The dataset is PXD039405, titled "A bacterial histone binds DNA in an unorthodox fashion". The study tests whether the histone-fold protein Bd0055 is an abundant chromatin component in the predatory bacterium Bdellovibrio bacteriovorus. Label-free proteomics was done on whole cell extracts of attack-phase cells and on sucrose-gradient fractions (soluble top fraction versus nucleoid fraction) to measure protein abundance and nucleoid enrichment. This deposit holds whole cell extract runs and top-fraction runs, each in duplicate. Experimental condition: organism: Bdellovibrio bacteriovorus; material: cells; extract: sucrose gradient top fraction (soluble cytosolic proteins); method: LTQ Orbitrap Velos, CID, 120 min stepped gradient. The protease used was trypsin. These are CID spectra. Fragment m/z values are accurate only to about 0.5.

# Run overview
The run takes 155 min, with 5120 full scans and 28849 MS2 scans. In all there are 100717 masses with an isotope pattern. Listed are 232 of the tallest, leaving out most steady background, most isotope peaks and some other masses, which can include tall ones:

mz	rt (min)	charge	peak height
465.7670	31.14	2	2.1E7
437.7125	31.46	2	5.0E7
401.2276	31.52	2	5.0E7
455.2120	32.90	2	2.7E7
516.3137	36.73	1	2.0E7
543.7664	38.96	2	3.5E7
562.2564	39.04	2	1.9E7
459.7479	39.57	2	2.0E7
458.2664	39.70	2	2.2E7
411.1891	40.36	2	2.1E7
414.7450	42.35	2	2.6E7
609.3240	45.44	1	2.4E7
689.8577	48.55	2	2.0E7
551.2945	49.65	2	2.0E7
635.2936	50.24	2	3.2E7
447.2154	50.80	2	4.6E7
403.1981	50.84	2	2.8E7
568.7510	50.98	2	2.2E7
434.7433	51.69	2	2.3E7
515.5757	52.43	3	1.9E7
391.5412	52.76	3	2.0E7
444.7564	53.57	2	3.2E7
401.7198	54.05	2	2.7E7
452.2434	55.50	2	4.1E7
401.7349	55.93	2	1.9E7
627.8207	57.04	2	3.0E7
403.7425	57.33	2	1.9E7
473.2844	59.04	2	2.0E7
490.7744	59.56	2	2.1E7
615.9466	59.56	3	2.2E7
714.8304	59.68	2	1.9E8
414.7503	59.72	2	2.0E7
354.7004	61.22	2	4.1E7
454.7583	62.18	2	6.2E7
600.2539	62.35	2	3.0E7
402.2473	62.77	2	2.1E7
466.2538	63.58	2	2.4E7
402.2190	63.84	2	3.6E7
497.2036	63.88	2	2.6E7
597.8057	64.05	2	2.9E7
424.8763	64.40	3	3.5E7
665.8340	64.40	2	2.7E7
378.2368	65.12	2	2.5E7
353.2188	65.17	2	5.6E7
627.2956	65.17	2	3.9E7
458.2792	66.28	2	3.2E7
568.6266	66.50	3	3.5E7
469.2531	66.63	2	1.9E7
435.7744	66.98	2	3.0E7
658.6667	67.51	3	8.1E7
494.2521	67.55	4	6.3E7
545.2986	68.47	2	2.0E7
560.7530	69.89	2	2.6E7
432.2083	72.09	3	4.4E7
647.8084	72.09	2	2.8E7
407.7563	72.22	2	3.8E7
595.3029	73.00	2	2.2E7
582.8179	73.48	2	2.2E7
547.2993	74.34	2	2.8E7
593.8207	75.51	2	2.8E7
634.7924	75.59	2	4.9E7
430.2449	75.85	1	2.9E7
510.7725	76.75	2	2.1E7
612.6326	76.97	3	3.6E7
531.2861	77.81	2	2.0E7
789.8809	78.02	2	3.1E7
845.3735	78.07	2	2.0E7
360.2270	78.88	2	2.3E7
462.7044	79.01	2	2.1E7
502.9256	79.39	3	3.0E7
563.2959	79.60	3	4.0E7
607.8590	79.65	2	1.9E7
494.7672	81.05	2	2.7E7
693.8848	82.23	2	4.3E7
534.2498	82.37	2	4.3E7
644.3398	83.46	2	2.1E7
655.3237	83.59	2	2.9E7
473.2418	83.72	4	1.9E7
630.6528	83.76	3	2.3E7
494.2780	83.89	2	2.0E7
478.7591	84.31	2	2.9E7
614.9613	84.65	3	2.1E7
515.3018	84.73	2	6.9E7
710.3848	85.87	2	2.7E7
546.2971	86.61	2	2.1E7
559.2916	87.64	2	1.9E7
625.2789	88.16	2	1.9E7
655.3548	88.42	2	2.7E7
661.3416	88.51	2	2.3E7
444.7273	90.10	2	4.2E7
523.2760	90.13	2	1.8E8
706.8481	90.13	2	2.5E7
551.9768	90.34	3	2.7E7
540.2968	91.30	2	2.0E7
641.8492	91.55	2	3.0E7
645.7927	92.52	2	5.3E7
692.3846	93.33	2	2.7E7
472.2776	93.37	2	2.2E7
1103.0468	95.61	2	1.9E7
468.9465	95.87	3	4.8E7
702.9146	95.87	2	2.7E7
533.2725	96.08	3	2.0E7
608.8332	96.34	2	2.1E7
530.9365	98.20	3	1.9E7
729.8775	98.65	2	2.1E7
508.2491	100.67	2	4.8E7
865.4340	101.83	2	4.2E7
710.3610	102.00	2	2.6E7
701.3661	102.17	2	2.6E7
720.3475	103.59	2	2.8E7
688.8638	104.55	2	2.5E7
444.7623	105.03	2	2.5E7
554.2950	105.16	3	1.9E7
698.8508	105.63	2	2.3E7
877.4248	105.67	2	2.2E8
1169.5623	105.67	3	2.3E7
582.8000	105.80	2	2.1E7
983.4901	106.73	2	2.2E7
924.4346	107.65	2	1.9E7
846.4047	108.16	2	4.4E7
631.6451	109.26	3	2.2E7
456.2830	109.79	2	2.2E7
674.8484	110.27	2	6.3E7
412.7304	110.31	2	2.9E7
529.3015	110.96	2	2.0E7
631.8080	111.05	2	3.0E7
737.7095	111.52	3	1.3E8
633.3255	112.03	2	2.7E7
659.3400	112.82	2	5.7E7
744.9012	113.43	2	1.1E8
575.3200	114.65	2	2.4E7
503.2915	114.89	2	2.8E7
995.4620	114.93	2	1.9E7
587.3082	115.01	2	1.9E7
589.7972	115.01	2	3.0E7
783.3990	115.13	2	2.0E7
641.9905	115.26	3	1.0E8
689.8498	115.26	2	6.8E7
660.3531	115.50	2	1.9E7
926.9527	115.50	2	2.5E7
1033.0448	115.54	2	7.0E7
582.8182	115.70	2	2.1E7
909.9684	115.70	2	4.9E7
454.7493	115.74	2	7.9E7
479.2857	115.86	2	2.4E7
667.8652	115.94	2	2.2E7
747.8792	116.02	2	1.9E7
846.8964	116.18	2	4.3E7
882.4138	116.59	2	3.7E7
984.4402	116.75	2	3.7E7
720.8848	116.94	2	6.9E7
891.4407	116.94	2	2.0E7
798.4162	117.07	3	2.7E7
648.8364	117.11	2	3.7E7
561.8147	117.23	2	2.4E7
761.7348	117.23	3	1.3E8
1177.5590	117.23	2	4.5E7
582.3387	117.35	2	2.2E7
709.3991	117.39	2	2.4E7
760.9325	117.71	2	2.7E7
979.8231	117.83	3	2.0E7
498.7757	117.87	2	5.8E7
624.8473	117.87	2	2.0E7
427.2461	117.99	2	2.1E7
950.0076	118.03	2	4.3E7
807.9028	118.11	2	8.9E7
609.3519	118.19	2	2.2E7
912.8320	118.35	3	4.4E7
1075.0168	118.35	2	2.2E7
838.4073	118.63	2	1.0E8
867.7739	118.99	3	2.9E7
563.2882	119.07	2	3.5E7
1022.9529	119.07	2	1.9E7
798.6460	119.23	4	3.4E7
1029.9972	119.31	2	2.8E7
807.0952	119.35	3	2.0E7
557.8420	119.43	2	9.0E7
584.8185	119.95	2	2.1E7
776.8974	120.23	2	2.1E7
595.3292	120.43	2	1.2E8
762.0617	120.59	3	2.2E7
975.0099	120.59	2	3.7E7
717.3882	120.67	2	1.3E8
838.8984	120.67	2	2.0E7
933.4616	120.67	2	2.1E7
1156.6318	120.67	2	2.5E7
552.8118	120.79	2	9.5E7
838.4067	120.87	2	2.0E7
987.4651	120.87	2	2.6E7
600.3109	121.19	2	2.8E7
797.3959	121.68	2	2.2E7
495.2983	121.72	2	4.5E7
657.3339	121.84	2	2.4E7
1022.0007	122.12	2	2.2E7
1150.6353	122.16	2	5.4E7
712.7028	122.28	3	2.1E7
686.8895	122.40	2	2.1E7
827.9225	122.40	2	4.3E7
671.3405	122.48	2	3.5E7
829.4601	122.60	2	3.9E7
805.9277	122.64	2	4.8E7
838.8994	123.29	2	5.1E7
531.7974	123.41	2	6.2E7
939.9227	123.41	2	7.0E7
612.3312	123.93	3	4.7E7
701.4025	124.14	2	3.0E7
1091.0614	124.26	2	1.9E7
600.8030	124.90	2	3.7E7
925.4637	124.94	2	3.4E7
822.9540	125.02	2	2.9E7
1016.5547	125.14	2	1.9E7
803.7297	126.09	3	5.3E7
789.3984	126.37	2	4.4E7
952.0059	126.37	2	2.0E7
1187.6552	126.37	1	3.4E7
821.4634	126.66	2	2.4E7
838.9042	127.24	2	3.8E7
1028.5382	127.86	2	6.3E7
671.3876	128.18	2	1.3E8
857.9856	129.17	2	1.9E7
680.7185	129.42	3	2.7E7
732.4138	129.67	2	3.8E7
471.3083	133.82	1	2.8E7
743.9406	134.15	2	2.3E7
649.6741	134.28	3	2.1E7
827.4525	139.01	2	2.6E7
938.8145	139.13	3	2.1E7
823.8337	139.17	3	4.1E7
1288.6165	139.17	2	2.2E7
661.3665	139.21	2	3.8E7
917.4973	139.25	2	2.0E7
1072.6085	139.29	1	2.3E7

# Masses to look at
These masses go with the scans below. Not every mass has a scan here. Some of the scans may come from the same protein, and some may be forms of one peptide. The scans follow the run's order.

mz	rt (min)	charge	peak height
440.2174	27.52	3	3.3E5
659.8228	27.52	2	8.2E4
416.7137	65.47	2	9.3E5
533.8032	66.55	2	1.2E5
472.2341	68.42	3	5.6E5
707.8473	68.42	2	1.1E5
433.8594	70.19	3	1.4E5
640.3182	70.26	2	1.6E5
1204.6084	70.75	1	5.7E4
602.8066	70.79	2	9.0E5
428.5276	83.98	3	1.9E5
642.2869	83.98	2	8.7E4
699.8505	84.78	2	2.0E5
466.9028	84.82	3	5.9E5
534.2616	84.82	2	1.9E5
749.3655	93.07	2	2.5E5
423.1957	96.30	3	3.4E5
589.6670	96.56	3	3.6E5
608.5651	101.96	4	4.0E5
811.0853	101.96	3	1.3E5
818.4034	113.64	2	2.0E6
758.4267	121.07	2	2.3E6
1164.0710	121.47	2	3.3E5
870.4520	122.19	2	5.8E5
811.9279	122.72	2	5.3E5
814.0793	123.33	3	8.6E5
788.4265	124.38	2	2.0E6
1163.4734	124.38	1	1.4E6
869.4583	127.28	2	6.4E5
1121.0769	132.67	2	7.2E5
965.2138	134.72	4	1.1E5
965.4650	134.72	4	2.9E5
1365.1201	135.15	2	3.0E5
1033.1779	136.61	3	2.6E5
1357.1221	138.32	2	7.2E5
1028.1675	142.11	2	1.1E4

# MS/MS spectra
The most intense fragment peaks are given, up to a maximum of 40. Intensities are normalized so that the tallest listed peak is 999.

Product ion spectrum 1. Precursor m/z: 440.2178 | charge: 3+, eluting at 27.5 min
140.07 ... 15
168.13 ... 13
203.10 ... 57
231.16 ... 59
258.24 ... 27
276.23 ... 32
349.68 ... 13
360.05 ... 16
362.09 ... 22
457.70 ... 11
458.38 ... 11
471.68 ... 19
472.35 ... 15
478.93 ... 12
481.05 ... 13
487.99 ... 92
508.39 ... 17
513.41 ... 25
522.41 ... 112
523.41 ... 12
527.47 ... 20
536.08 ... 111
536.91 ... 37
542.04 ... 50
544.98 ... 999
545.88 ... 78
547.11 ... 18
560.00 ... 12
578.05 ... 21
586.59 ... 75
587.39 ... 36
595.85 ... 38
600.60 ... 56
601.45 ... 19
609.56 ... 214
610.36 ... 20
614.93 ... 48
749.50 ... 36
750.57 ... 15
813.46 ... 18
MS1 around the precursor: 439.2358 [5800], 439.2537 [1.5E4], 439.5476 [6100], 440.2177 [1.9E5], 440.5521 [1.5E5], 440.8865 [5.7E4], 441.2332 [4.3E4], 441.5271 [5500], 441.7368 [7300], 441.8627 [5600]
Sequence: TENLYRHEEK
Assignment confidence: almost certain
Peak assignments: b2 at 231.16, y2-H2O at 258.24, y2 at 276.23, y7++ at 487.99, b8-H2O++ at 513.41, b8++ at 522.41, y8-H2O++ at 536.08, y8++ at 544.98, b9-H2O++ at 578.05, y9++ at 609.56

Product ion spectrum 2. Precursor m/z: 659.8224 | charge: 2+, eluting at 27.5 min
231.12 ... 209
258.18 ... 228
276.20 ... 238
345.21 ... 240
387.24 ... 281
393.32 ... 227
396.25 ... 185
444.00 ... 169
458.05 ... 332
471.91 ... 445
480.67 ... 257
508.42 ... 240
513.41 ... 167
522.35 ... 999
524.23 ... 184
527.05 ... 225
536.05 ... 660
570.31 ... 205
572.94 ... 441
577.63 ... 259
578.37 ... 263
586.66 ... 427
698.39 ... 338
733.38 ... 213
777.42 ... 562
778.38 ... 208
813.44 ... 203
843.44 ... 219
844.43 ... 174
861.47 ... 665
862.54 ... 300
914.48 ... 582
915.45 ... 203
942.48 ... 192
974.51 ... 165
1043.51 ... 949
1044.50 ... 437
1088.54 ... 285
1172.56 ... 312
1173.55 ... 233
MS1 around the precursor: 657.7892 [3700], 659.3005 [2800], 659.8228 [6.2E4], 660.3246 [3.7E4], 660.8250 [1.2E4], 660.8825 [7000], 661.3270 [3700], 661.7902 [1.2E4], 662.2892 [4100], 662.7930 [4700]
Same neutral mass as scan 1, in a different charge state and at about the same time. Shared peaks include that scan's b2, b8++ and y2.
Sequence: TENLYRHEEK
Assignment confidence: almost certain
Peak assignments: b2 at 231.12, y2-H2O at 258.18, y2 at 276.20, b3 at 345.21, y3-H2O at 387.24, b8++ at 522.35, y4-H2O at 524.23, y5 at 698.39, b6 at 777.42, b6 isotope at 778.38, y6-H2O at 843.44, y6 at 861.47, y6 isotope at 862.54, b7 at 914.48, b7 isotope at 915.45, y7 at 974.51, b8 at 1043.51, b8 isotope at 1044.50, y8 at 1088.54, b9 at 1172.56, b9 isotope at 1173.55

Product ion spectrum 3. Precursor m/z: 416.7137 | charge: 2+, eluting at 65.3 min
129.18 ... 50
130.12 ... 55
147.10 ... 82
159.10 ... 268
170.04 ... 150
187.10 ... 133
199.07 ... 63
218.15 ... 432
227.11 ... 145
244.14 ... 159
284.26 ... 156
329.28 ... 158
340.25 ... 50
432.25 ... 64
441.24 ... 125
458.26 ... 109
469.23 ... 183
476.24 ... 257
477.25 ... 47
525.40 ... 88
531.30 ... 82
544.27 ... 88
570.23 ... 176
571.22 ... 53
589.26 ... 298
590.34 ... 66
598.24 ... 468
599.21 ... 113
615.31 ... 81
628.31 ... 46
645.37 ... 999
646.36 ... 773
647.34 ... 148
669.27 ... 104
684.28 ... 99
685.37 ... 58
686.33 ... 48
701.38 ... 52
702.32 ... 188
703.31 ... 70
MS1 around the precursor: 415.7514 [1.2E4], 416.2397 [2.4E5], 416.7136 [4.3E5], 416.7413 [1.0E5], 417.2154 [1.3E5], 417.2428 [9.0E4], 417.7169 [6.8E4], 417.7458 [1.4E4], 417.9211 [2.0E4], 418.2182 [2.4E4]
Sequence: WGIEEAK
Assignment confidence: almost certain
Peak assignments: y1-H2O at 129.18, y1-NH3 at 130.12, y1 at 147.10, y2 at 218.15, b2 at 244.14, a3 or y3-H2O at 329.28, y4-H2O or a4 at 458.26, y4 at 476.24, y4 isotope at 477.25, y5 at 589.26, y5 isotope at 590.34, b5 at 615.31, y6-H2O at 628.31, y6 at 646.36, y6 isotope at 647.34, b6 at 686.33

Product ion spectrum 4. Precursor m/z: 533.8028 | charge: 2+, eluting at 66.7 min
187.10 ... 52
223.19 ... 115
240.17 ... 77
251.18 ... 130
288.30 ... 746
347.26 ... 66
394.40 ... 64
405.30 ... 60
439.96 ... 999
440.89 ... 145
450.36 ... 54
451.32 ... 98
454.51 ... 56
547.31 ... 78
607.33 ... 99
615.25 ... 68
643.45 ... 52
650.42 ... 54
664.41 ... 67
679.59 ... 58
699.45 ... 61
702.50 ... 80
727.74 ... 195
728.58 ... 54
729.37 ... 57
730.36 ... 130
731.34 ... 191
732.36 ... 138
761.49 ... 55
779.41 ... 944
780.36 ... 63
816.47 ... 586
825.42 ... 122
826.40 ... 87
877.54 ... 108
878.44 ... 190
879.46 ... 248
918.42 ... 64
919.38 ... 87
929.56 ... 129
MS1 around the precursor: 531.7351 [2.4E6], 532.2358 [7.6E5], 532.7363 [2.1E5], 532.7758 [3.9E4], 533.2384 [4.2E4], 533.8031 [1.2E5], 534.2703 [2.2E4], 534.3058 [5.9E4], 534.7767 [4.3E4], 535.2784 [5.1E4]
Sequence: HINSLVDIR
Assignment confidence: almost certain
Peak assignments: a2 at 223.19, b2 at 251.18, y2 at 288.30, b3-H2O at 347.26, b5-H2O at 547.31, b6 at 664.41, y6 at 702.50, b7-H2O at 761.49, b7 at 779.41, b7 isotope at 780.36, y7 at 816.47, y8 at 929.56

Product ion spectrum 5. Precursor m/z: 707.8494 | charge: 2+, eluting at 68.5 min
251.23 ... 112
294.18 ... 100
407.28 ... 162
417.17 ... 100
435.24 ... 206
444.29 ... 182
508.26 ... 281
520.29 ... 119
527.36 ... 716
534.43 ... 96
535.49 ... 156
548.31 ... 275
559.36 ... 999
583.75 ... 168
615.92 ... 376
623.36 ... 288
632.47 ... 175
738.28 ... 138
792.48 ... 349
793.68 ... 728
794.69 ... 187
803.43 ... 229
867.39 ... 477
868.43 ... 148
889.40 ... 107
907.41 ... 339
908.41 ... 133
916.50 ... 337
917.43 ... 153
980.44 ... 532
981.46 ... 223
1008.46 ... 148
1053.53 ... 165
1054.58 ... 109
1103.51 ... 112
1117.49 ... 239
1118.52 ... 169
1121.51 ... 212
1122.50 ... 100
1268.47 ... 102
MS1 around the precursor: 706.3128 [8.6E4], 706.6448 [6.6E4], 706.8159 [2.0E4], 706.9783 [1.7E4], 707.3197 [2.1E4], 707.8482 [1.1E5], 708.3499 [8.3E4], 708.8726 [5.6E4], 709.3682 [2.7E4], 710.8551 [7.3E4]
Sequence: SPLHLEDDTIM[Oxidation]K
Assignment confidence: almost certain
Peak assignments: y2 at 294.18, y3 or a4 at 407.28, b4-H2O at 417.17, b4 at 435.24, y4 at 508.26, a5 at 520.29, b5 at 548.31, y9++ at 559.36, y10++ at 615.92, y5 at 623.36, y6 at 738.28, b7 at 792.48, y7 at 867.39, y7 isotope at 868.43, b8-H2O at 889.40, b8 at 907.41, b8 isotope at 908.41, y8 at 980.44, y8 isotope at 981.46, b9 at 1008.46, b10-H2O at 1103.51, y9 at 1117.49, y9 isotope at 1118.52, b10 at 1121.51, b10 isotope at 1122.50, b11 at 1268.47

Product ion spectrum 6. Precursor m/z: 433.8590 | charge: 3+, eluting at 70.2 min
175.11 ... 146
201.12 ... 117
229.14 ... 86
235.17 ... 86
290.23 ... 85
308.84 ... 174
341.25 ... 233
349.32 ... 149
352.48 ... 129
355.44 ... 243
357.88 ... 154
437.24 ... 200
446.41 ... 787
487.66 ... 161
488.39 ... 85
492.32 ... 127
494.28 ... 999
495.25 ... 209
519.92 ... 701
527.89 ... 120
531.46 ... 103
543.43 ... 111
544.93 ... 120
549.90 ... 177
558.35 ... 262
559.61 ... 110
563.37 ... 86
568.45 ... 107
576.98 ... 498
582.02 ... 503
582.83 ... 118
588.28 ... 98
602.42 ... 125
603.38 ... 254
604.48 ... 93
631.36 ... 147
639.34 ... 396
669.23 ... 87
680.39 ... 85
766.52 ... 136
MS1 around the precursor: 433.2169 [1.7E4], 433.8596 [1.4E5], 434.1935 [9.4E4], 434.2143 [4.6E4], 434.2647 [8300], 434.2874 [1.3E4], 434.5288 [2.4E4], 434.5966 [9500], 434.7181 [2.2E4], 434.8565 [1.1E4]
Sequence: M[Oxidation]NM[Oxidation]FLHGFDR
Assignment confidence: almost certain
Peak assignments: y1 at 175.11, y2 at 290.23, y3 at 437.24, y7++ at 446.41, y4 at 494.28, y4 isotope at 495.25, y8++ at 519.92, b9++ at 563.37, y9++ at 576.98, y5 at 631.36, b5 at 669.23

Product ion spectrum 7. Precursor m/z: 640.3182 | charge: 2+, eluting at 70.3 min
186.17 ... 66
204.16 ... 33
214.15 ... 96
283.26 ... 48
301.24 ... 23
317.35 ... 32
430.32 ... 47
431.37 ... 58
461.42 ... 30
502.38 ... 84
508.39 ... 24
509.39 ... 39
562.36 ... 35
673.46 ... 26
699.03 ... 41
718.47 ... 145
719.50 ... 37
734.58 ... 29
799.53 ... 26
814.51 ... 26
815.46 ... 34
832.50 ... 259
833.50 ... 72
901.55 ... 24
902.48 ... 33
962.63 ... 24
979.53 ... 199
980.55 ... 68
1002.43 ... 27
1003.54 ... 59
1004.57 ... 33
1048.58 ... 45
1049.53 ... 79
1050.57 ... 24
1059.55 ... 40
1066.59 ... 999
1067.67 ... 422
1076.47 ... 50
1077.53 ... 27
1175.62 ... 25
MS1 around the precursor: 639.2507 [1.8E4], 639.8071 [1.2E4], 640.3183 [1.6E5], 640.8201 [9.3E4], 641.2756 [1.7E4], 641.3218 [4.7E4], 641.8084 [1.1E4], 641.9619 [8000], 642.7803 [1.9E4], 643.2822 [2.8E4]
Sequence: NVSFNSEANLGK
Assignment confidence: almost certain
Peak assignments: y2 at 204.16, b2 at 214.15, b3-H2O at 283.26, b3 at 301.24, y3 at 317.35, b4-H2O at 430.32, y4 at 431.37, y5 at 502.38, b5 at 562.36, y7 at 718.47, y7 isotope at 719.50, y8-H2O at 814.51, y8-NH3 at 815.46, y8 at 832.50, y8 isotope at 833.50, y9-NH3 at 962.63, y9 at 979.53, y9 isotope at 980.55, y10-NH3 at 1049.53, y10-NH3 isotope at 1050.57, b10-NH3 at 1059.55, y10 at 1066.59, y10 isotope at 1067.67, b10 at 1076.47, b10 isotope at 1077.53

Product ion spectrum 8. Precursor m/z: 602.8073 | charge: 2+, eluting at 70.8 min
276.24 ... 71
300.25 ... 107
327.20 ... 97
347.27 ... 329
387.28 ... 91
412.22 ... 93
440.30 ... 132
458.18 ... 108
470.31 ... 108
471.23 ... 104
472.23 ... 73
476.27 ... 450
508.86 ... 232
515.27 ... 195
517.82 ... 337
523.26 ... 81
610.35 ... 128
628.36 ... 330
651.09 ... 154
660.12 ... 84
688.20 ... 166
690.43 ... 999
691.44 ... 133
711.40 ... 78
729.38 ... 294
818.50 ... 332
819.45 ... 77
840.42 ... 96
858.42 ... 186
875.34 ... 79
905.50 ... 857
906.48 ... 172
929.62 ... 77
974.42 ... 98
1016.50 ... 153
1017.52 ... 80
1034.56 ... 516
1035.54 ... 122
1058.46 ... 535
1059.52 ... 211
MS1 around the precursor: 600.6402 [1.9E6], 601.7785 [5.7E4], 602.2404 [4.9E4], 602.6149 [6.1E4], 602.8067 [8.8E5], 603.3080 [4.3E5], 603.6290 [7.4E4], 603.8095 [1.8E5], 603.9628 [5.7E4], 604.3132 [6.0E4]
Sequence: GIESQITEAEK
Assignment confidence: almost certain
Peak assignments: y2 at 276.24, b3 at 300.25, y3 at 347.27, b4 at 387.28, y4-H2O at 458.18, y4 at 476.27, y9-H2O++ at 508.86, b5 at 515.27, y9++ at 517.82, b6-H2O at 610.35, b6 at 628.36, y6 at 690.43, y6 isotope at 691.44, b7-H2O at 711.40, b7 at 729.38, y7 at 818.50, y7 isotope at 819.45, b8-H2O at 840.42, b8 at 858.42, y8 at 905.50, y8 isotope at 906.48, b9 at 929.62, y9-H2O at 1016.50, y9 at 1034.56, y9 isotope at 1035.54, b10 at 1058.46, b10 isotope at 1059.52

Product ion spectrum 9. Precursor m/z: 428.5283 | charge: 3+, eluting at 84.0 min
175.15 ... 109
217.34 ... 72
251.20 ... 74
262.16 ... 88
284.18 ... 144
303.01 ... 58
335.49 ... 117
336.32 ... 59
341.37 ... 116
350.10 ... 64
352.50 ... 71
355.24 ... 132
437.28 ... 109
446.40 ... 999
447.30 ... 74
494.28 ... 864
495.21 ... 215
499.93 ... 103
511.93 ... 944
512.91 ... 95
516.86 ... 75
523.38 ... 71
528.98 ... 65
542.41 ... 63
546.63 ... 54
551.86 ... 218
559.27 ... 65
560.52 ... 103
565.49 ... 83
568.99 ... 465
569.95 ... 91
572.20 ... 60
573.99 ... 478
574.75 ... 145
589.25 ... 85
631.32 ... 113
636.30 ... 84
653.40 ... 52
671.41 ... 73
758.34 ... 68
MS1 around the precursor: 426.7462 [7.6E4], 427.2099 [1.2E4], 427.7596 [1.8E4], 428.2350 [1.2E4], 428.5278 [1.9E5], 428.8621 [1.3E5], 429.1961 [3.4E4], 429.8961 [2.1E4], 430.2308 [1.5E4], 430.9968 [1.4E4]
Compared with scan 6, the neutral mass is about 15.99 Da lighter. Recurring here: that scan's y1, y3, y4, y5 and y7++. Moved by the same mass, divided by the ion's charge: that scan's b5 to 653.40, y8++ to 511.93, y9++ to 568.99.
Sequence: M[Oxidation]NMFLHGFDR
Assignment confidence: almost certain
Peak assignments: y1 at 175.15, b2 at 262.16, y3 at 437.28, y7++ at 446.40, y4 at 494.28, y4 isotope at 495.21, y8++ at 511.93, y9++ at 568.99, y5 at 631.32, b5-NH3 at 636.30, b5 at 653.40

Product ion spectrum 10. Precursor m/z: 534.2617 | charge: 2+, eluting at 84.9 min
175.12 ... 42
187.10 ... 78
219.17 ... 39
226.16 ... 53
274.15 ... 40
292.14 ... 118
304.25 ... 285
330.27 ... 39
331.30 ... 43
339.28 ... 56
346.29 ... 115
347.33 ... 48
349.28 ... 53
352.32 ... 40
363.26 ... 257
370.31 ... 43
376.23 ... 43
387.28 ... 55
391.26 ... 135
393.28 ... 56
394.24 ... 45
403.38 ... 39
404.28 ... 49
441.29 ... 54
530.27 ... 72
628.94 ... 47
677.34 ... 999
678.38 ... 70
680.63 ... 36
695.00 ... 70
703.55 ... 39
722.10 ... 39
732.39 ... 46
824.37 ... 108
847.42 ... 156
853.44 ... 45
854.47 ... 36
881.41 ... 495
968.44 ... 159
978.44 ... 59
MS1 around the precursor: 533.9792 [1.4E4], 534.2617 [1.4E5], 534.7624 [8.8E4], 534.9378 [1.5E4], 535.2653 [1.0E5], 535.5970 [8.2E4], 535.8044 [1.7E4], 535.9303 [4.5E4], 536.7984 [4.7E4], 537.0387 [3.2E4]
Sequence: VSGFFPEER
Assignment confidence: almost certain
Peak assignments: y1 at 175.12, b2 at 187.10, b3-H2O at 226.16, y2 at 304.25, y5++ at 339.28, a4 at 363.26, b4 at 391.26, y7++ at 441.29, y4 at 530.27, y5 at 677.34, y5 isotope at 678.38, y6 at 824.37, y7 at 881.41, y8 at 968.44

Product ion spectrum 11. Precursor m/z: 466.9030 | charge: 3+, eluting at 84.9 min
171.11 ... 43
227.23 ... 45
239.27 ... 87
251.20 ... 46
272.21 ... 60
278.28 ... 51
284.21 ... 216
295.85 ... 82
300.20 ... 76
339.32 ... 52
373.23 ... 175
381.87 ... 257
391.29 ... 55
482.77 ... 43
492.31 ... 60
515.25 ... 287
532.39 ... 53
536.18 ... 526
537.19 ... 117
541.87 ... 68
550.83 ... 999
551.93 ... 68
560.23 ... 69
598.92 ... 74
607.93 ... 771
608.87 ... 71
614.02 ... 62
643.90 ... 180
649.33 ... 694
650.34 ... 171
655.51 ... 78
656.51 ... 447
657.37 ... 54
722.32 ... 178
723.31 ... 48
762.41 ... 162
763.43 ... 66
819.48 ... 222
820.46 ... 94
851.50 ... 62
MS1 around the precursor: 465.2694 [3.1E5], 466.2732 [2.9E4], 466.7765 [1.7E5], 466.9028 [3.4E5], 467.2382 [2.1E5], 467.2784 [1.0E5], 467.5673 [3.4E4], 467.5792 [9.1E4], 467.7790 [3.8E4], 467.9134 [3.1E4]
Compared with scan 5, this peptide measures about 16.00 Da lighter. Moved by the same mass, divided by the ion's charge: scan 5's y2 to 278.28, y4 to 492.31, y6 to 722.32, y7 to 851.50, y10++ to 607.93.
Sequence: SPLHLEDDTIMK
Assignment confidence: almost certain
Peak assignments: y2 at 278.28, b6++ at 339.32, y3-H2O at 373.23, y3 at 391.29, y8++ at 482.77, y4 at 492.31, y9++ at 550.83, y10-H2O++ at 598.92, y10++ at 607.93, y11++ at 656.51, y6 at 722.32, y6 isotope at 723.31, y7 at 851.50

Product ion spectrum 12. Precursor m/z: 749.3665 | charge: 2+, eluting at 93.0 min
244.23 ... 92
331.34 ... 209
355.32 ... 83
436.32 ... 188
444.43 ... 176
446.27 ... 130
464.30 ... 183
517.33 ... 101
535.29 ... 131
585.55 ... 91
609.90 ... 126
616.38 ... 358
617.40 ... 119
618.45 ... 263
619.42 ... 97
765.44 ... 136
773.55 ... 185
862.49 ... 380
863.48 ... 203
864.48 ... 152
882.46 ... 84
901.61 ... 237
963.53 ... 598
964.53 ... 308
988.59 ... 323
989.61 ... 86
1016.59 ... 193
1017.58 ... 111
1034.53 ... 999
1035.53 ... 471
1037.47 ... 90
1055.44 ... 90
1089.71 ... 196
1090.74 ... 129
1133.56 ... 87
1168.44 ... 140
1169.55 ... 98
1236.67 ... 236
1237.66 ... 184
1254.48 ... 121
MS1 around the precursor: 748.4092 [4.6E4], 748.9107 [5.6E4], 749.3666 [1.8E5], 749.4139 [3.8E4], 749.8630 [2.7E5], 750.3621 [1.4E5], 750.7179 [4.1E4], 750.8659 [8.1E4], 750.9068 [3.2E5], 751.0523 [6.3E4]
Sequence: GYSGVATFVNEEPK
Assignment confidence: highly likely
Peak assignments: y2 at 244.23, y3-H2O at 355.32, a5 at 436.32, b5-H2O at 446.27, b5 at 464.30, b6-H2O at 517.33, b6 at 535.29, y5 at 616.38, y5 isotope at 617.40, b8-H2O at 765.44, y7 at 862.49, y7 isotope at 863.48, b9 at 882.46, y8 at 963.53, y8 isotope at 964.53, y9-H2O at 1016.59, y9 at 1034.53, y9 isotope at 1035.53, y10 at 1133.56, b12-H2O at 1236.67, b12-H2O isotope at 1237.66, b12 at 1254.48

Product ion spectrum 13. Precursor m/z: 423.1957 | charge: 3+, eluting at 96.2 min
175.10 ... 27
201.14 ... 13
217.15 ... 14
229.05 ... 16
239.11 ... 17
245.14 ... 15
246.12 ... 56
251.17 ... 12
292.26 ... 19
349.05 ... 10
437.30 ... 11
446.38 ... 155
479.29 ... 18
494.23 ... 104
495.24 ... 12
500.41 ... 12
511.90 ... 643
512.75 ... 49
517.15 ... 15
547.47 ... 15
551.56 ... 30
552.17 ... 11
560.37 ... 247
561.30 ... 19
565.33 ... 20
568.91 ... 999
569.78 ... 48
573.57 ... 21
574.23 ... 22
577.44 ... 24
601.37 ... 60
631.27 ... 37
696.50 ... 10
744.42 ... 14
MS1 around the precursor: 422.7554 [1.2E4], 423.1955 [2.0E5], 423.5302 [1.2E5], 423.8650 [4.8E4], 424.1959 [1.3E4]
Against scan 9, the neutral mass is about 16.00 Da lighter. The peaks in common include scan 9's y1, y4, y5, y7++, y8++ and y9++. Moved by the same mass: scan 9's b2 to 246.12.
Sequence: MNMFLHGFDR
Assignment confidence: almost certain
Peak assignments: y1 at 175.10, b2 at 246.12, y7++ at 446.38, y4 at 494.23, y4 isotope at 495.24, y8++ at 511.90, y9++ at 568.91, y5 at 631.27

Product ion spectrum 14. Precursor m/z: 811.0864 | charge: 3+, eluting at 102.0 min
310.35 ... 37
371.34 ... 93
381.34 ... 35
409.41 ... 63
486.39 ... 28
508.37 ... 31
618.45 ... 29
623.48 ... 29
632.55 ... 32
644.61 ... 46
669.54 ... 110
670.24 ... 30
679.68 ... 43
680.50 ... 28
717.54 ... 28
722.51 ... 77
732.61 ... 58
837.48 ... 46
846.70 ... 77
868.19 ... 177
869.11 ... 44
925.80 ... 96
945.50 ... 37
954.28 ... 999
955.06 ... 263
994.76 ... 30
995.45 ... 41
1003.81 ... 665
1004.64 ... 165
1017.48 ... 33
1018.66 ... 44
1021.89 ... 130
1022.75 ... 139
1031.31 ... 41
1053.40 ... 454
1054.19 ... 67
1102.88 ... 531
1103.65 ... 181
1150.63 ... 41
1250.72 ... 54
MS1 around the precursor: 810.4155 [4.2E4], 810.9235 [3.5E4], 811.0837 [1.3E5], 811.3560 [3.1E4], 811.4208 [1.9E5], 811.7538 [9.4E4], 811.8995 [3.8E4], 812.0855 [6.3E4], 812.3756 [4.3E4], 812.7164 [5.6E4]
Sequence: QVVVVGDYNVAHEAIDVHDPVR
Assignment confidence: almost certain
Peak assignments: b3-NH3 at 310.35, y3 at 371.34, b4-NH3 at 409.41, y4 at 486.39, b5-NH3 at 508.37, y5 at 623.48, b12-H2O++ at 632.55, y11++ at 644.61, y18+++ or a7 at 669.54, y6 at 722.51, b14-H2O++ at 732.61, y7 at 837.48, b16-H2O++ at 846.70, y15++ at 868.19, y16++ at 925.80, y17++ at 954.28, y18++ at 1003.81, y9 or b19-H2O++ at 1021.89, b19++ at 1031.31, y19++ at 1053.40, y20++ at 1102.88, y10 at 1150.63

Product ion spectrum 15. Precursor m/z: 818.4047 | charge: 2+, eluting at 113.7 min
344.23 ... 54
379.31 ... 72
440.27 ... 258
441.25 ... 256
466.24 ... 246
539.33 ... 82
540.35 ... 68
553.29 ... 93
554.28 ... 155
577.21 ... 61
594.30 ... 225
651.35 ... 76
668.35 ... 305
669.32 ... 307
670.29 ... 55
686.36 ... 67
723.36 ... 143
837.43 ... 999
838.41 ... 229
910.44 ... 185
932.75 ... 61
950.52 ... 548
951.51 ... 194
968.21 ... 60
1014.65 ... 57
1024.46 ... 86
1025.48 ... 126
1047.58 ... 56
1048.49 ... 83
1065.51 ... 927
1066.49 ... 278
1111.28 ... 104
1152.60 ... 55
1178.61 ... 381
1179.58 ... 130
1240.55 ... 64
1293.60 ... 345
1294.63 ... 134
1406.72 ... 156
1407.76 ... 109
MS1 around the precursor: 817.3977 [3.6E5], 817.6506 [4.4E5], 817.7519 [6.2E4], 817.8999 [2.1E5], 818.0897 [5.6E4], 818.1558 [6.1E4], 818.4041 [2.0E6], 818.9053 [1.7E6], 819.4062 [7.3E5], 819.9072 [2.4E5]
Sequence: QTIDLDINEQSFGR
Assignment confidence: about even
Competing matches: QTLDLDINEQSFGR (about even); QTIDIDINEQSFGR (less likely)
Mass alone cannot separate the I and L versions.
Peak assignments (first sequence): y3 at 379.31, b4-H2O at 440.27, y4 at 466.24, b5-H2O at 553.29, b5-NH3 at 554.28, y5-NH3 at 577.21, y5 at 594.30, b6-H2O at 668.35, b6-NH3 at 669.32, b6-NH3 isotope at 670.29, b6 at 686.36, y6 at 723.36, y7 at 837.43, y7 isotope at 838.41, y8 at 950.52, y8 isotope at 951.51, a9 at 1014.65, b9-H2O at 1024.46, b9-NH3 at 1025.48, y9-H2O at 1047.58, y9-NH3 at 1048.49, y9 at 1065.51, y9 isotope at 1066.49, b10-H2O at 1152.60, y10 at 1178.61, y10 isotope at 1179.58, b11-NH3 at 1240.55, y11 at 1293.60, y11 isotope at 1294.63, y12 at 1406.72, y12 isotope at 1407.76

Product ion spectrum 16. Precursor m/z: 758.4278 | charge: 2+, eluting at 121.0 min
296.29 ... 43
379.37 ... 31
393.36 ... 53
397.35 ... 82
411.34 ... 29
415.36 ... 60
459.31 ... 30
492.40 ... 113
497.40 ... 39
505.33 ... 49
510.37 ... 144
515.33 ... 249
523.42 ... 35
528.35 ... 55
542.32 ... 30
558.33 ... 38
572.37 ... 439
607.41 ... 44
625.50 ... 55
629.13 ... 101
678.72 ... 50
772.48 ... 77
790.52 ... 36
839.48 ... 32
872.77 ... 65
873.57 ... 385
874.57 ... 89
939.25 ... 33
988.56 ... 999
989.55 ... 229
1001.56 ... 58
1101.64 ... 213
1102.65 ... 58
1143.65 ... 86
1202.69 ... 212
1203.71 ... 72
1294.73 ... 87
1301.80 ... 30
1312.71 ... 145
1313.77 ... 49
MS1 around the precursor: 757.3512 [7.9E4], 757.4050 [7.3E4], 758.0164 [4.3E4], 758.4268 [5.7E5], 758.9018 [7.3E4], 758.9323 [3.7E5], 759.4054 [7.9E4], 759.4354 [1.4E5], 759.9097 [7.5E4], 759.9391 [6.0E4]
Sequence: LTVTIDFPNPTIGK
Assignment confidence: almost certain
Peak assignments: b3-H2O at 296.29, b4-H2O at 397.35, b4 at 415.36, y5-H2O at 497.40, b5-H2O at 510.37, y5 at 515.33, b5 at 528.35, y10-H2O++ at 542.32, b6-H2O at 625.50, b7-H2O at 772.48, b7 at 790.52, y8 at 873.57, y8 isotope at 874.57, y9 at 988.56, y9 isotope at 989.55, b9 at 1001.56, y10 at 1101.64, y10 isotope at 1102.65, y11 at 1202.69, y11 isotope at 1203.71, b12-H2O at 1294.73, y12 at 1301.80, b12 at 1312.71, b12 isotope at 1313.77

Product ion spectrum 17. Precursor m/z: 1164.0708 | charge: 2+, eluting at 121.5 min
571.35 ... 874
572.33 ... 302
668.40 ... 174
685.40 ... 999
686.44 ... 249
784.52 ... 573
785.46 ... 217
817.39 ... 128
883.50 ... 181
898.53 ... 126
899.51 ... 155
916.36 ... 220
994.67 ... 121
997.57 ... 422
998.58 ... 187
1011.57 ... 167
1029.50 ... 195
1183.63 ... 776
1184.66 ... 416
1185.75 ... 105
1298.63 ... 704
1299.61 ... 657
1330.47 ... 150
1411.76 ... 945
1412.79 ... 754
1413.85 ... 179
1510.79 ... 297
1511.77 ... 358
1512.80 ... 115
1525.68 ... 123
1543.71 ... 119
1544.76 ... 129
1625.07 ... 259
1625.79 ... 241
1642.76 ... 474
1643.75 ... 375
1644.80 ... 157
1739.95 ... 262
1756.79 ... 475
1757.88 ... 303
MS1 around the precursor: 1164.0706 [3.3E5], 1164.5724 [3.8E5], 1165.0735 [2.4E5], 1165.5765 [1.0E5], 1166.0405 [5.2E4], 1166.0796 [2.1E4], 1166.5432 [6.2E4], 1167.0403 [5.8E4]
Sequence: GGSLDNC[Carbamidomethyl]IVLDGENVVNPEGLR
Assignment confidence: highly likely
Peak assignments: y5 at 571.35, y5 isotope at 572.33, y6-NH3 at 668.40, y6 at 685.40, y6 isotope at 686.44, y7 at 784.52, y7 isotope at 785.46, b8 at 817.39, y8 at 883.50, b9-H2O at 898.53, b9-NH3 at 899.51, b9 at 916.36, y9 at 997.57, y9 isotope at 998.58, b10-H2O at 1011.57, b10 at 1029.50, y11 at 1183.63, y11 isotope at 1184.66, y12 at 1298.63, y12 isotope at 1299.61, b13 at 1330.47, y13 at 1411.76, y13 isotope at 1412.79, y14 at 1510.79, b15-H2O at 1525.68, b15 at 1543.71, b15 isotope at 1544.76, b16-NH3 at 1625.79, b16 at 1642.76, b16 isotope at 1643.75, b17 at 1756.79, b17 isotope at 1757.88

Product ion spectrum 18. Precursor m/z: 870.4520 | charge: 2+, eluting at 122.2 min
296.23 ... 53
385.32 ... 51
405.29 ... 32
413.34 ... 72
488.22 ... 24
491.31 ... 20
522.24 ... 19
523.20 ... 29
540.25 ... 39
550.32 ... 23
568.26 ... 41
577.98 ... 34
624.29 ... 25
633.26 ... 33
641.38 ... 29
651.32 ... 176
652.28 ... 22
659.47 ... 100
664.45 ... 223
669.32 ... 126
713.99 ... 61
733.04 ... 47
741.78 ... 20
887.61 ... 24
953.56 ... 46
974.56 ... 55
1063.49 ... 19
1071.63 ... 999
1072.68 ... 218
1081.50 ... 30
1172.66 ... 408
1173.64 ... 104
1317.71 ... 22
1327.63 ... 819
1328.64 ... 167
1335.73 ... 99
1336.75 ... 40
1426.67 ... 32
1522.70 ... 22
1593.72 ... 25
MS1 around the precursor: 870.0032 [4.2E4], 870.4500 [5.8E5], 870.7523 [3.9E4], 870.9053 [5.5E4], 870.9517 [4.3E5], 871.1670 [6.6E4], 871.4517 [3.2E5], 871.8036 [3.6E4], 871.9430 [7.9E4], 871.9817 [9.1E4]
Sequence: AGEFYTPSEVSQLLAK
Assignment confidence: almost certain
Peak assignments: b4 at 405.29, a5 at 540.25, b5-H2O at 550.32, b5 at 568.26, y11-H2O++ at 577.98, b6-H2O at 651.32, y6 at 659.47, b6 at 669.32, y13-H2O++ at 733.04, y8 at 887.61, y9 at 974.56, b10-H2O at 1063.49, y10 at 1071.63, y10 isotope at 1072.68, b10 at 1081.50, y11 at 1172.66, y11 isotope at 1173.64, y12-H2O at 1317.71, y12 at 1335.73, y12 isotope at 1336.75, b14 at 1522.70, b15 at 1593.72

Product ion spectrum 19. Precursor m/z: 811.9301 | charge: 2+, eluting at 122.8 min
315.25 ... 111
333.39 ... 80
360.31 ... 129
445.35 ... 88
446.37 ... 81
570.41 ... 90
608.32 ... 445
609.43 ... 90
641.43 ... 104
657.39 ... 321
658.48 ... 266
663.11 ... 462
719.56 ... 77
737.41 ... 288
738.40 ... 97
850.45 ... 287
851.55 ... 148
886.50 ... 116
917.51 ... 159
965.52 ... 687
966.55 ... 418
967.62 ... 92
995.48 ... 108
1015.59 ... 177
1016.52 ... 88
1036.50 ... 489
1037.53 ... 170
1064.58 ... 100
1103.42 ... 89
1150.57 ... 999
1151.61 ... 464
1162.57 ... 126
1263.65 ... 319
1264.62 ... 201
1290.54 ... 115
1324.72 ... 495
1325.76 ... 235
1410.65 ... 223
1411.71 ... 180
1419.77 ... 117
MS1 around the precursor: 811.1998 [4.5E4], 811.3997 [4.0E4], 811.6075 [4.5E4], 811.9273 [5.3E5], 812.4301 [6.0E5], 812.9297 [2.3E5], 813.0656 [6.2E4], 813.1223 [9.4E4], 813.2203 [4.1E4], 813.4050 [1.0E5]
Sequence: VLFINADLEFQEGK
Assignment confidence: almost certain
Peak assignments: y3-H2O at 315.25, y3 at 333.39, b3 at 360.31, a4 at 445.35, b5-NH3 at 570.41, y5 at 608.32, y5 isotope at 609.43, b6-NH3 at 641.43, y6-H2O at 719.56, y6 at 737.41, y6 isotope at 738.40, y7 at 850.45, y7 isotope at 851.55, b8 at 886.50, y8 at 965.52, y8 isotope at 966.55, b9 at 1015.59, b9 isotope at 1016.52, y9 at 1036.50, y9 isotope at 1037.53, y10 at 1150.57, y10 isotope at 1151.61, b10 at 1162.57, y11 at 1263.65, y11 isotope at 1264.62, y12 at 1410.65, y12 isotope at 1411.71, b12 at 1419.77

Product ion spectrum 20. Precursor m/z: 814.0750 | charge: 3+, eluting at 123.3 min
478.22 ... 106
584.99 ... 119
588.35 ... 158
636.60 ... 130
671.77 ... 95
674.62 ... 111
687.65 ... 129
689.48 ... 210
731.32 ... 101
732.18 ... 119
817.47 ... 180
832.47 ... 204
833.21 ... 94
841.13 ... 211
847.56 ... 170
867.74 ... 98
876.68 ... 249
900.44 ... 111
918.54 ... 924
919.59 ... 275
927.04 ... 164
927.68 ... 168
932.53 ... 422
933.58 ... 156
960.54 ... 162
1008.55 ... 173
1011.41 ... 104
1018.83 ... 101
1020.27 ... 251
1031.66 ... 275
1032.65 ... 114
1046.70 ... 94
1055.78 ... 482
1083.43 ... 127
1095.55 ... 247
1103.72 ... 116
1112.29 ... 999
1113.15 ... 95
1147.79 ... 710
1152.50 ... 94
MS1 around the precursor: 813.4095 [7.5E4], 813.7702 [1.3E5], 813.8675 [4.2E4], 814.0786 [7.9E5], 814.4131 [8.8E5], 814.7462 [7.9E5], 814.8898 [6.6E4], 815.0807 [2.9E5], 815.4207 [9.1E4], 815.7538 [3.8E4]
Sequence: KGENDFQIYGQEITGATWALAK
Assignment confidence: almost certain
Peak assignments: y5 at 588.35, y6 at 689.48, y8 at 817.47, b15++ at 841.13, b16++ at 876.68, y9 at 918.54, y9 isotope at 919.59, b17++ at 927.04, b8 at 932.53, b8 isotope at 933.58, b18++ at 1020.27, y10 at 1031.66, y10 isotope at 1032.65, b19-H2O++ at 1046.70, b19++ at 1055.78, b9 at 1095.55, b20++ at 1112.29, b21++ at 1147.79, b10 at 1152.50

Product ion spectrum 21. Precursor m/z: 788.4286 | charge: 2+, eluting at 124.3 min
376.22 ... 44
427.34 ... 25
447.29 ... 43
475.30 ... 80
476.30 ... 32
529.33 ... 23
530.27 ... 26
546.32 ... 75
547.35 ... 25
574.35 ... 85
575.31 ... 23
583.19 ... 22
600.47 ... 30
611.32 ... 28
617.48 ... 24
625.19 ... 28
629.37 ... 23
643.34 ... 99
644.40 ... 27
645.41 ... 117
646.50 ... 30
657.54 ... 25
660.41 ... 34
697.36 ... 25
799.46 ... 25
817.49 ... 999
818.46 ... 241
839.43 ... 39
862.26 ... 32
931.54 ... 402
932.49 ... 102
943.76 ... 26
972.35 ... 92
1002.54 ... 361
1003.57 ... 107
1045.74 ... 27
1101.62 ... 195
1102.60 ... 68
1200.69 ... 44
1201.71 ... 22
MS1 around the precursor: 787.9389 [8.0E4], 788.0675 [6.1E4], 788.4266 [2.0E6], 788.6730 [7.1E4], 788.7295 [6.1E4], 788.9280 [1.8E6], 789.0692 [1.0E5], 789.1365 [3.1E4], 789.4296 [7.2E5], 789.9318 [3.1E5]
Sequence: FDIVVANPPFSLEK
Assignment confidence: almost certain
Peak assignments: b3 at 376.22, a4 at 447.29, b4 at 475.30, y4 at 476.30, a5 at 546.32, b5 at 574.35, b5 isotope at 575.31, a6 at 617.48, b6 at 645.41, b6 isotope at 646.50, y12++ at 657.54, y7-H2O at 799.46, y7 at 817.49, y7 isotope at 818.46, b8-NH3 at 839.43, y8 at 931.54, y8 isotope at 932.49, y9 at 1002.54, y9 isotope at 1003.57, y10 at 1101.62, y10 isotope at 1102.60, y11 at 1200.69, y11 isotope at 1201.71

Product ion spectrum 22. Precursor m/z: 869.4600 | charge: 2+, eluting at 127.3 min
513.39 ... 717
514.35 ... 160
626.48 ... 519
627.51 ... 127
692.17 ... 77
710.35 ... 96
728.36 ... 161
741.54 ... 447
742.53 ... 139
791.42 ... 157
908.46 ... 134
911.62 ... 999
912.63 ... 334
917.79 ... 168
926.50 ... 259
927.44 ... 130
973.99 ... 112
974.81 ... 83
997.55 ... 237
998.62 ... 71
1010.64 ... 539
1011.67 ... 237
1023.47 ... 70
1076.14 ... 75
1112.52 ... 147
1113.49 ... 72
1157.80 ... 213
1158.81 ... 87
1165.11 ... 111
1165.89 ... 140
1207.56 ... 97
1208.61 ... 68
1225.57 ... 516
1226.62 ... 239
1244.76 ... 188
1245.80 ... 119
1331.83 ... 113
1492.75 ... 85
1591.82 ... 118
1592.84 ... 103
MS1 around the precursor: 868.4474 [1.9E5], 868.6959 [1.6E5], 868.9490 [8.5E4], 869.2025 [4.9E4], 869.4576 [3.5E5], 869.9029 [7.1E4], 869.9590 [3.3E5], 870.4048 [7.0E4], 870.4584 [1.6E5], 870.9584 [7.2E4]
Sequence: AGDYSSFVVADIPGLVK
Assignment confidence: almost certain
Peak assignments: y5 at 513.39, y5 isotope at 514.35, y6 at 626.48, y6 isotope at 627.51, b7-H2O at 710.35, b7 at 728.36, y7 at 741.54, y7 isotope at 742.53, b9-H2O at 908.46, y9 at 911.62, y9 isotope at 912.63, b9 at 926.50, b9 isotope at 927.44, b10 at 997.55, b10 isotope at 998.62, y10 at 1010.64, y10 isotope at 1011.67, b11 at 1112.52, b11 isotope at 1113.49, y11 at 1157.80, y11 isotope at 1158.81, b12-H2O at 1207.56, b12 at 1225.57, b12 isotope at 1226.62, y12 at 1244.76, y12 isotope at 1245.80, y13 at 1331.83, b15 at 1492.75, b16 at 1591.82

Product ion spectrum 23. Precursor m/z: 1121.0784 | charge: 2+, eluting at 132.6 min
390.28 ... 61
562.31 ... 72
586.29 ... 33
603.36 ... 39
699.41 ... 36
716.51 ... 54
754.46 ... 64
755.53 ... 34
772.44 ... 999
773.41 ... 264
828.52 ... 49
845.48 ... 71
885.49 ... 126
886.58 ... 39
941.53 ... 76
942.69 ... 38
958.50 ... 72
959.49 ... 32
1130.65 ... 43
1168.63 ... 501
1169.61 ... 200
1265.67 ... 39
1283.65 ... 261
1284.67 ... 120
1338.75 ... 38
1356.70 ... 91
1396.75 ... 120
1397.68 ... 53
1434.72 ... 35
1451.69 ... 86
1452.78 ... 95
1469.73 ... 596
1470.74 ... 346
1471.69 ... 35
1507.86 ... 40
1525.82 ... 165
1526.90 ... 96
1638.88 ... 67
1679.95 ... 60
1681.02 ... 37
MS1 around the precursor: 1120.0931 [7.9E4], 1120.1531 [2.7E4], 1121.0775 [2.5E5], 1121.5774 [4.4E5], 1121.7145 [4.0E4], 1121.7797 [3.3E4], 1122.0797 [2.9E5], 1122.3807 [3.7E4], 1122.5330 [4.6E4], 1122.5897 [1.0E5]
Sequence: IDNLFIELDGPEIPIGDGSAR
Assignment confidence: almost certain
Peak assignments: y4 at 390.28, y6 at 562.31, b5-NH3 at 586.29, b5 at 603.36, b6-NH3 at 699.41, b6 at 716.51, y8-H2O at 754.46, y8-H2O isotope at 755.53, y8 at 772.44, y8 isotope at 773.41, b7-NH3 at 828.52, b7 at 845.48, y9 at 885.49, y9 isotope at 886.58, b8-NH3 at 941.53, b8-NH3 isotope at 942.69, b8 at 958.50, b8 isotope at 959.49, b10 at 1130.65, y12 at 1168.63, y12 isotope at 1169.61, y13-H2O at 1265.67, y13 at 1283.65, y13 isotope at 1284.67, b12-H2O at 1338.75, b12 at 1356.70, y14 at 1396.75, y14 isotope at 1397.68, b13-H2O at 1451.69, b13-NH3 at 1452.78, b13 at 1469.73, b13 isotope at 1470.74, y15-H2O at 1507.86, y15 at 1525.82, y15 isotope at 1526.90, y16 at 1638.88, b15 at 1679.95, b15 isotope at 1681.02

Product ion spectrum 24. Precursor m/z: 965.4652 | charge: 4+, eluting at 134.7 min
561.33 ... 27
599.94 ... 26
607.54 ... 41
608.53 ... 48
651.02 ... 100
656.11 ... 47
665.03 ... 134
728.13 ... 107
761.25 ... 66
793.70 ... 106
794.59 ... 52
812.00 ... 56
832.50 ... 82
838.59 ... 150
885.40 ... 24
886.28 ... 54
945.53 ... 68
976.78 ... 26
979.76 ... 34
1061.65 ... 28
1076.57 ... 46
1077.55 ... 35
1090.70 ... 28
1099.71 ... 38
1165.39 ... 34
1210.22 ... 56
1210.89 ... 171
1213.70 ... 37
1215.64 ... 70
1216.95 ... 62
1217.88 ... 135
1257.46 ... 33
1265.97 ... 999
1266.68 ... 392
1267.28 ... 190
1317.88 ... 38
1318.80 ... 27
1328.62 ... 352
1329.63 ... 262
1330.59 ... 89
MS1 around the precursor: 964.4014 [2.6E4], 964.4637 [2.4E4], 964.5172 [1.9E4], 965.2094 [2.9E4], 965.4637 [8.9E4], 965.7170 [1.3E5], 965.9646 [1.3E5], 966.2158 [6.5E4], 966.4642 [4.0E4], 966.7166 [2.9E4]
Sequence: NDPYDRFSYGIPPQSYGELAFVQHMIASLNENGK via the M+1 peak
Assignment confidence: highly likely
Peak assignments: y5 at 561.33, y11++ at 607.54, b10++ at 608.53, b11++ at 665.03, y8 at 832.50, y9 at 945.53, y10 at 1076.57, y10 isotope at 1077.55, y11 at 1213.70, b10 at 1215.64, y23++ at 1265.97, b11 at 1328.62, b11 isotope at 1329.63

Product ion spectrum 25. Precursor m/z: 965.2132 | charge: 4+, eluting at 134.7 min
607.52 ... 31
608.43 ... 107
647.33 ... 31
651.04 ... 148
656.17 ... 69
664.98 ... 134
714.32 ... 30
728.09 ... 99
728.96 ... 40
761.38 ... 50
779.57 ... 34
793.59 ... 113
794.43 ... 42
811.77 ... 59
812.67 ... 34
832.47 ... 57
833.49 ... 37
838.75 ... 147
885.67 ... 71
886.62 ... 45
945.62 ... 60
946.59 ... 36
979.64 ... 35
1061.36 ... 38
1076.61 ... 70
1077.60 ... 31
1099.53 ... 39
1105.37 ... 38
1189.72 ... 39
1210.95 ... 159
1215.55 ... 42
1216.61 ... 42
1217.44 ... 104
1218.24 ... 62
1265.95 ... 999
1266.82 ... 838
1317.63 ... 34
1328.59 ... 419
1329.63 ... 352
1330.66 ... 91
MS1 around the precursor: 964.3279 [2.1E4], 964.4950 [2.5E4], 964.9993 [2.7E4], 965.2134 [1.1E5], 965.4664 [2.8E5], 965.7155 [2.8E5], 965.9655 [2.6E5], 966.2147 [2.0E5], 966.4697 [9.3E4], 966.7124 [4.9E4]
Sequence: NDPYDRFSYGIPPQSYGELAFVQHMIASLNENGK
Assignment confidence: highly likely
Peak assignments: y11++ at 607.52, b10++ at 608.43, b11++ at 664.98, y8 at 832.47, y8 isotope at 833.49, y9 at 945.62, y9 isotope at 946.59, y10 at 1076.61, y10 isotope at 1077.60, b10 at 1215.55, y22++ at 1217.44, y23++ at 1265.95, b11 at 1328.59, b11 isotope at 1329.63

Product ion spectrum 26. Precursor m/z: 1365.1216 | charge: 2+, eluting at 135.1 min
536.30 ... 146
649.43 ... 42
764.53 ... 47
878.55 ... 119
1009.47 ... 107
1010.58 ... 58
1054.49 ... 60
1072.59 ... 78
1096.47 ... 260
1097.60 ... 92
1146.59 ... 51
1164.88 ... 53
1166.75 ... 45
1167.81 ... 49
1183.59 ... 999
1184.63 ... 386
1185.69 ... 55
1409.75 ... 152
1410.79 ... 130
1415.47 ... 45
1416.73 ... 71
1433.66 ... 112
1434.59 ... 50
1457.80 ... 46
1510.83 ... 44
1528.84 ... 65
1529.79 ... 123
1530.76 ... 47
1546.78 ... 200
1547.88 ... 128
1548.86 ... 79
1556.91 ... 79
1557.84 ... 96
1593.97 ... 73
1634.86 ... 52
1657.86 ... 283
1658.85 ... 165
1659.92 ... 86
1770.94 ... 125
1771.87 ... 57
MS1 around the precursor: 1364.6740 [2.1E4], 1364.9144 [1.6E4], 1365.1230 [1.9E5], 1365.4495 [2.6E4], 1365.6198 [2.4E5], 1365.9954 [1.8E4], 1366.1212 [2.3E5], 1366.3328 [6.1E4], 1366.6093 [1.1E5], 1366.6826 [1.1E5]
Sequence: DSAEQGQNEITM[Oxidation]LISSMNDISQSSK
Assignment confidence: almost certain
Peak assignments: y5 at 536.30, y6 at 649.43, y7 at 764.53, y8 at 878.55, y9 at 1009.47, y9 isotope at 1010.58, b10-H2O at 1054.49, b10 at 1072.59, y10 at 1096.47, y10 isotope at 1097.60, y11 at 1183.59, y11 isotope at 1184.63, y13 at 1409.75, y13 isotope at 1410.79, b13-NH3 at 1416.73, b13 at 1433.66, b13 isotope at 1434.59, b14-H2O at 1528.84, b14-NH3 at 1529.79, b14-NH3 isotope at 1530.76, b14 at 1546.78, b14 isotope at 1547.88, y14 at 1556.91, y14 isotope at 1557.84, y15 at 1657.86, y15 isotope at 1658.85, y16 at 1770.94, y16 isotope at 1771.87

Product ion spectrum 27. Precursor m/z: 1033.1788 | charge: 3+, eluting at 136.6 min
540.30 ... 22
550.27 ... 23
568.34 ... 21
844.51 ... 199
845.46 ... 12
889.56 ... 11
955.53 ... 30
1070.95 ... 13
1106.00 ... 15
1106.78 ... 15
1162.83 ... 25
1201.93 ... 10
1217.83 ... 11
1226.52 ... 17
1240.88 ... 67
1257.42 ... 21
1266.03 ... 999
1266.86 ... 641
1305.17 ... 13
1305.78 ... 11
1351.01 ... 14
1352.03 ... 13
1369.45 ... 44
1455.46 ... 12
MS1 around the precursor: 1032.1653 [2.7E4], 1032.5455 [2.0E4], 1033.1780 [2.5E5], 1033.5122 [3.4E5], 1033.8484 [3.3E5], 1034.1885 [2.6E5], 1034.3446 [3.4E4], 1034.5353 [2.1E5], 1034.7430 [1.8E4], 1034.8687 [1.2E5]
Sequence: FSYGIPPQSYGELAFVQHMIASLNENGK
Assignment confidence: about even
Peak assignments: a5 at 540.30, b5-H2O at 550.27, b5 at 568.34, y23+++ at 844.51, y26+++ at 955.53, y23++ at 1266.03

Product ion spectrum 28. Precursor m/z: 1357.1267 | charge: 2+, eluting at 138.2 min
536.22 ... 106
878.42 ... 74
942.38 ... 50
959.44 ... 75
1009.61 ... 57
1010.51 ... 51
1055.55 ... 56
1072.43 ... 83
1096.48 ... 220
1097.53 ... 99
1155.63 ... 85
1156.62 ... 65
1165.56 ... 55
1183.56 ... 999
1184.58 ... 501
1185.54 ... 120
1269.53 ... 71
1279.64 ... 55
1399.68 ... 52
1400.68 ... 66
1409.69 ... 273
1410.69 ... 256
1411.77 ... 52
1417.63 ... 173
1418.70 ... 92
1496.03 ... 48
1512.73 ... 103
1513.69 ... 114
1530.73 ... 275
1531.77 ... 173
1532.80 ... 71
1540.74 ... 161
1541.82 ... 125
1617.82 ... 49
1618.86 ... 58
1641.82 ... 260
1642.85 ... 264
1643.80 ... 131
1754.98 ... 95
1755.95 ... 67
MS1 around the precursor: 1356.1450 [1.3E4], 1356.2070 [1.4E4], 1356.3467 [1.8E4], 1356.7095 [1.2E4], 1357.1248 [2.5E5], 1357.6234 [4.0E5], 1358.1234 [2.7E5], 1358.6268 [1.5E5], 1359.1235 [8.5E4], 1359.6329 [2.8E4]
Against scan 26, the neutral mass is about 15.99 Da lighter. The peaks in common include that scan's b10, y5, y8, y9, y10, y11 and y13. Moved by the same mass: that scan's b13 to 1417.63, b14 to 1530.73, y14 to 1540.74, y15 to 1641.82, y16 to 1754.98.
Sequence: DSAEQGQNEITMLISSMNDISQSSK
Assignment confidence: almost certain
Peak assignments: y5 at 536.22, y8 at 878.42, b9-NH3 at 942.38, b9 at 959.44, y9 at 1009.61, b10-NH3 at 1055.55, b10 at 1072.43, y10 at 1096.48, y10 isotope at 1097.53, b11-H2O at 1155.63, y11-H2O at 1165.56, y11 at 1183.56, y11 isotope at 1184.58, y12-NH3 at 1279.64, b13-H2O at 1399.68, b13-NH3 at 1400.68, y13 at 1409.69, y13 isotope at 1410.69, b13 at 1417.63, b13 isotope at 1418.70, b14-H2O at 1512.73, b14-NH3 at 1513.69, b14 at 1530.73, b14 isotope at 1531.77, y14 at 1540.74, y14 isotope at 1541.82, b15 at 1617.82, b15 isotope at 1618.86, y15 at 1641.82, y15 isotope at 1642.85, y16 at 1754.98, y16 isotope at 1755.95

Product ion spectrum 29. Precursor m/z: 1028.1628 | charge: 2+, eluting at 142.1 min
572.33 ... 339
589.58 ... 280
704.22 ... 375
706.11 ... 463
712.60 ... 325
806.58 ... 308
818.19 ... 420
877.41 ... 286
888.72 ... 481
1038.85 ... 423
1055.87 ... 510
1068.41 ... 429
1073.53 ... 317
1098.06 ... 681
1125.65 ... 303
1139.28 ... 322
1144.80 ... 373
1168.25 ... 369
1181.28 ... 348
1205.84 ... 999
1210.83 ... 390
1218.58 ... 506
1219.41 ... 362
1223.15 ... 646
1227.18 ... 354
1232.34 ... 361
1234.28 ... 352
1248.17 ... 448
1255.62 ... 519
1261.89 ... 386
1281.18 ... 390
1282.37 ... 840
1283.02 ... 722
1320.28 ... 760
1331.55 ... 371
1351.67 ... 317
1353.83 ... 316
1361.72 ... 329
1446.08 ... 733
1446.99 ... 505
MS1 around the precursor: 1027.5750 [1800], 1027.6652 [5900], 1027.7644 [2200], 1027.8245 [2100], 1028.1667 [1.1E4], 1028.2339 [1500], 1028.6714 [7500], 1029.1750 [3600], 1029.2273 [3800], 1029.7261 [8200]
Sequence: unknown

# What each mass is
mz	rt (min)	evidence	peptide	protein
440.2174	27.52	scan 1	TENLYRHEEK	hsdM
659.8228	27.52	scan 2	TENLYRHEEK	hsdM
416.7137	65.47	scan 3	WGIEEAK	hsdM
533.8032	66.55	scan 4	HINSLVDIR	obg
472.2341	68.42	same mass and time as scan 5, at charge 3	SPLHLEDDTIM[Oxidation]K	hsdM
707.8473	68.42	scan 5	SPLHLEDDTIM[Oxidation]K	hsdM
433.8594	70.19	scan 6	M[Oxidation]NM[Oxidation]FLHGFDR	hsdM
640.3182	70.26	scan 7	NVSFNSEANLGK	hsdM
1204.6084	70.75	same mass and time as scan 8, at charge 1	GIESQITEAEK	hsdM
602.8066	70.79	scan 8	GIESQITEAEK	hsdM
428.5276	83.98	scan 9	M[Oxidation]NMFLHGFDR	hsdM
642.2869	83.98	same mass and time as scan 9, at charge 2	M[Oxidation]NMFLHGFDR	hsdM
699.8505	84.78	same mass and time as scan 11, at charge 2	SPLHLEDDTIMK	hsdM
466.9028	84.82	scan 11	SPLHLEDDTIMK	hsdM
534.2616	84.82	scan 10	VSGFFPEER	Exodeoxyribonuclease III (Q6MHL6)
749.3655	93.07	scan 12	GYSGVATFVNEEPK	Exodeoxyribonuclease III (Q6MHL6)
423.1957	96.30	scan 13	MNMFLHGFDR	hsdM
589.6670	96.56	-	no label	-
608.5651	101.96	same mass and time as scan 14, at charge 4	QVVVVGDYNVAHEAIDVHDPVR	Exodeoxyribonuclease III (Q6MHL6)
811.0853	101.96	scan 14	QVVVVGDYNVAHEAIDVHDPVR	Exodeoxyribonuclease III (Q6MHL6)
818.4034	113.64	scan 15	QTIDLDINEQSFGR (I or L uncertain)	lpxC
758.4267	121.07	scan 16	LTVTIDFPNPTIGK	lpxC
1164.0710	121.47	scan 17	GGSLDNC[Carbamidomethyl]IVLDGENVVNPEGLR	lpxC
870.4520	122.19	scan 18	AGEFYTPSEVSQLLAK	hsdM
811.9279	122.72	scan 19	VLFINADLEFQEGK	hsdM
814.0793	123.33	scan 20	KGENDFQIYGQEITGATWALAK	hsdM
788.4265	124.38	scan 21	FDIVVANPPFSLEK	hsdM
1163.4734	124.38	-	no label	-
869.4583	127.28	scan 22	AGDYSSFVVADIPGLVK	obg
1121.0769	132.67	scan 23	IDNLFIELDGPEIPIGDGSAR	lpxC
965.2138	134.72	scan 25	NDPYDRFSYGIPPQSYGELAFVQHMIASLNENGK	hsdM
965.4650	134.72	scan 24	NDPYDRFSYGIPPQSYGELAFVQHMIASLNENGK via the M+1 peak	hsdM
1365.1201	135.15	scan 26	DSAEQGQNEITM[Oxidation]LISSMNDISQSSK	Putative methyl accepting chemotaxis protein (Q6MLY0)
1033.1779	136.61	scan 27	FSYGIPPQSYGELAFVQHMIASLNENGK (uncertain)	hsdM, if the peptide is right
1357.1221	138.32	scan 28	DSAEQGQNEITMLISSMNDISQSSK	Putative methyl accepting chemotaxis protein (Q6MLY0)
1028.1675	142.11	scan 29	no label	-

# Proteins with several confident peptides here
- Scans 1, 2, 3, 5, 6, 7, 8, 9, 11, 13, 18, 19, 20, 21, 24 and 25: 11 peptides of site-specific DNA-methyltransferase (adenine-specific) (hsdM, Q6MH61). These scans cover residues 118-129, 181-196, 227-258, 269-335, 405-418, 440-449 and 563-573 of its 585 residues. Scan 27 may belong here too.
- Scans 4 and 22: 2 peptides of GTPase Obg (obg, Q6MGS5). These scans cover residues 52-60 and 201-217 of its 343 residues.
- Scans 10, 12 and 14: 3 peptides of Exodeoxyribonuclease III (Bd3524, Q6MHL6). These scans cover residues 94-107, 172-193 and 197-205 of its 285 residues.
- Scans 15, 16, 17 and 23: 4 peptides of UDP-3-O-acyl-N-acetylglucosamine deacetylase (lpxC, Q6MKC0). These scans cover residues 88-108, 154-181 and 206-227 of its 302 residues.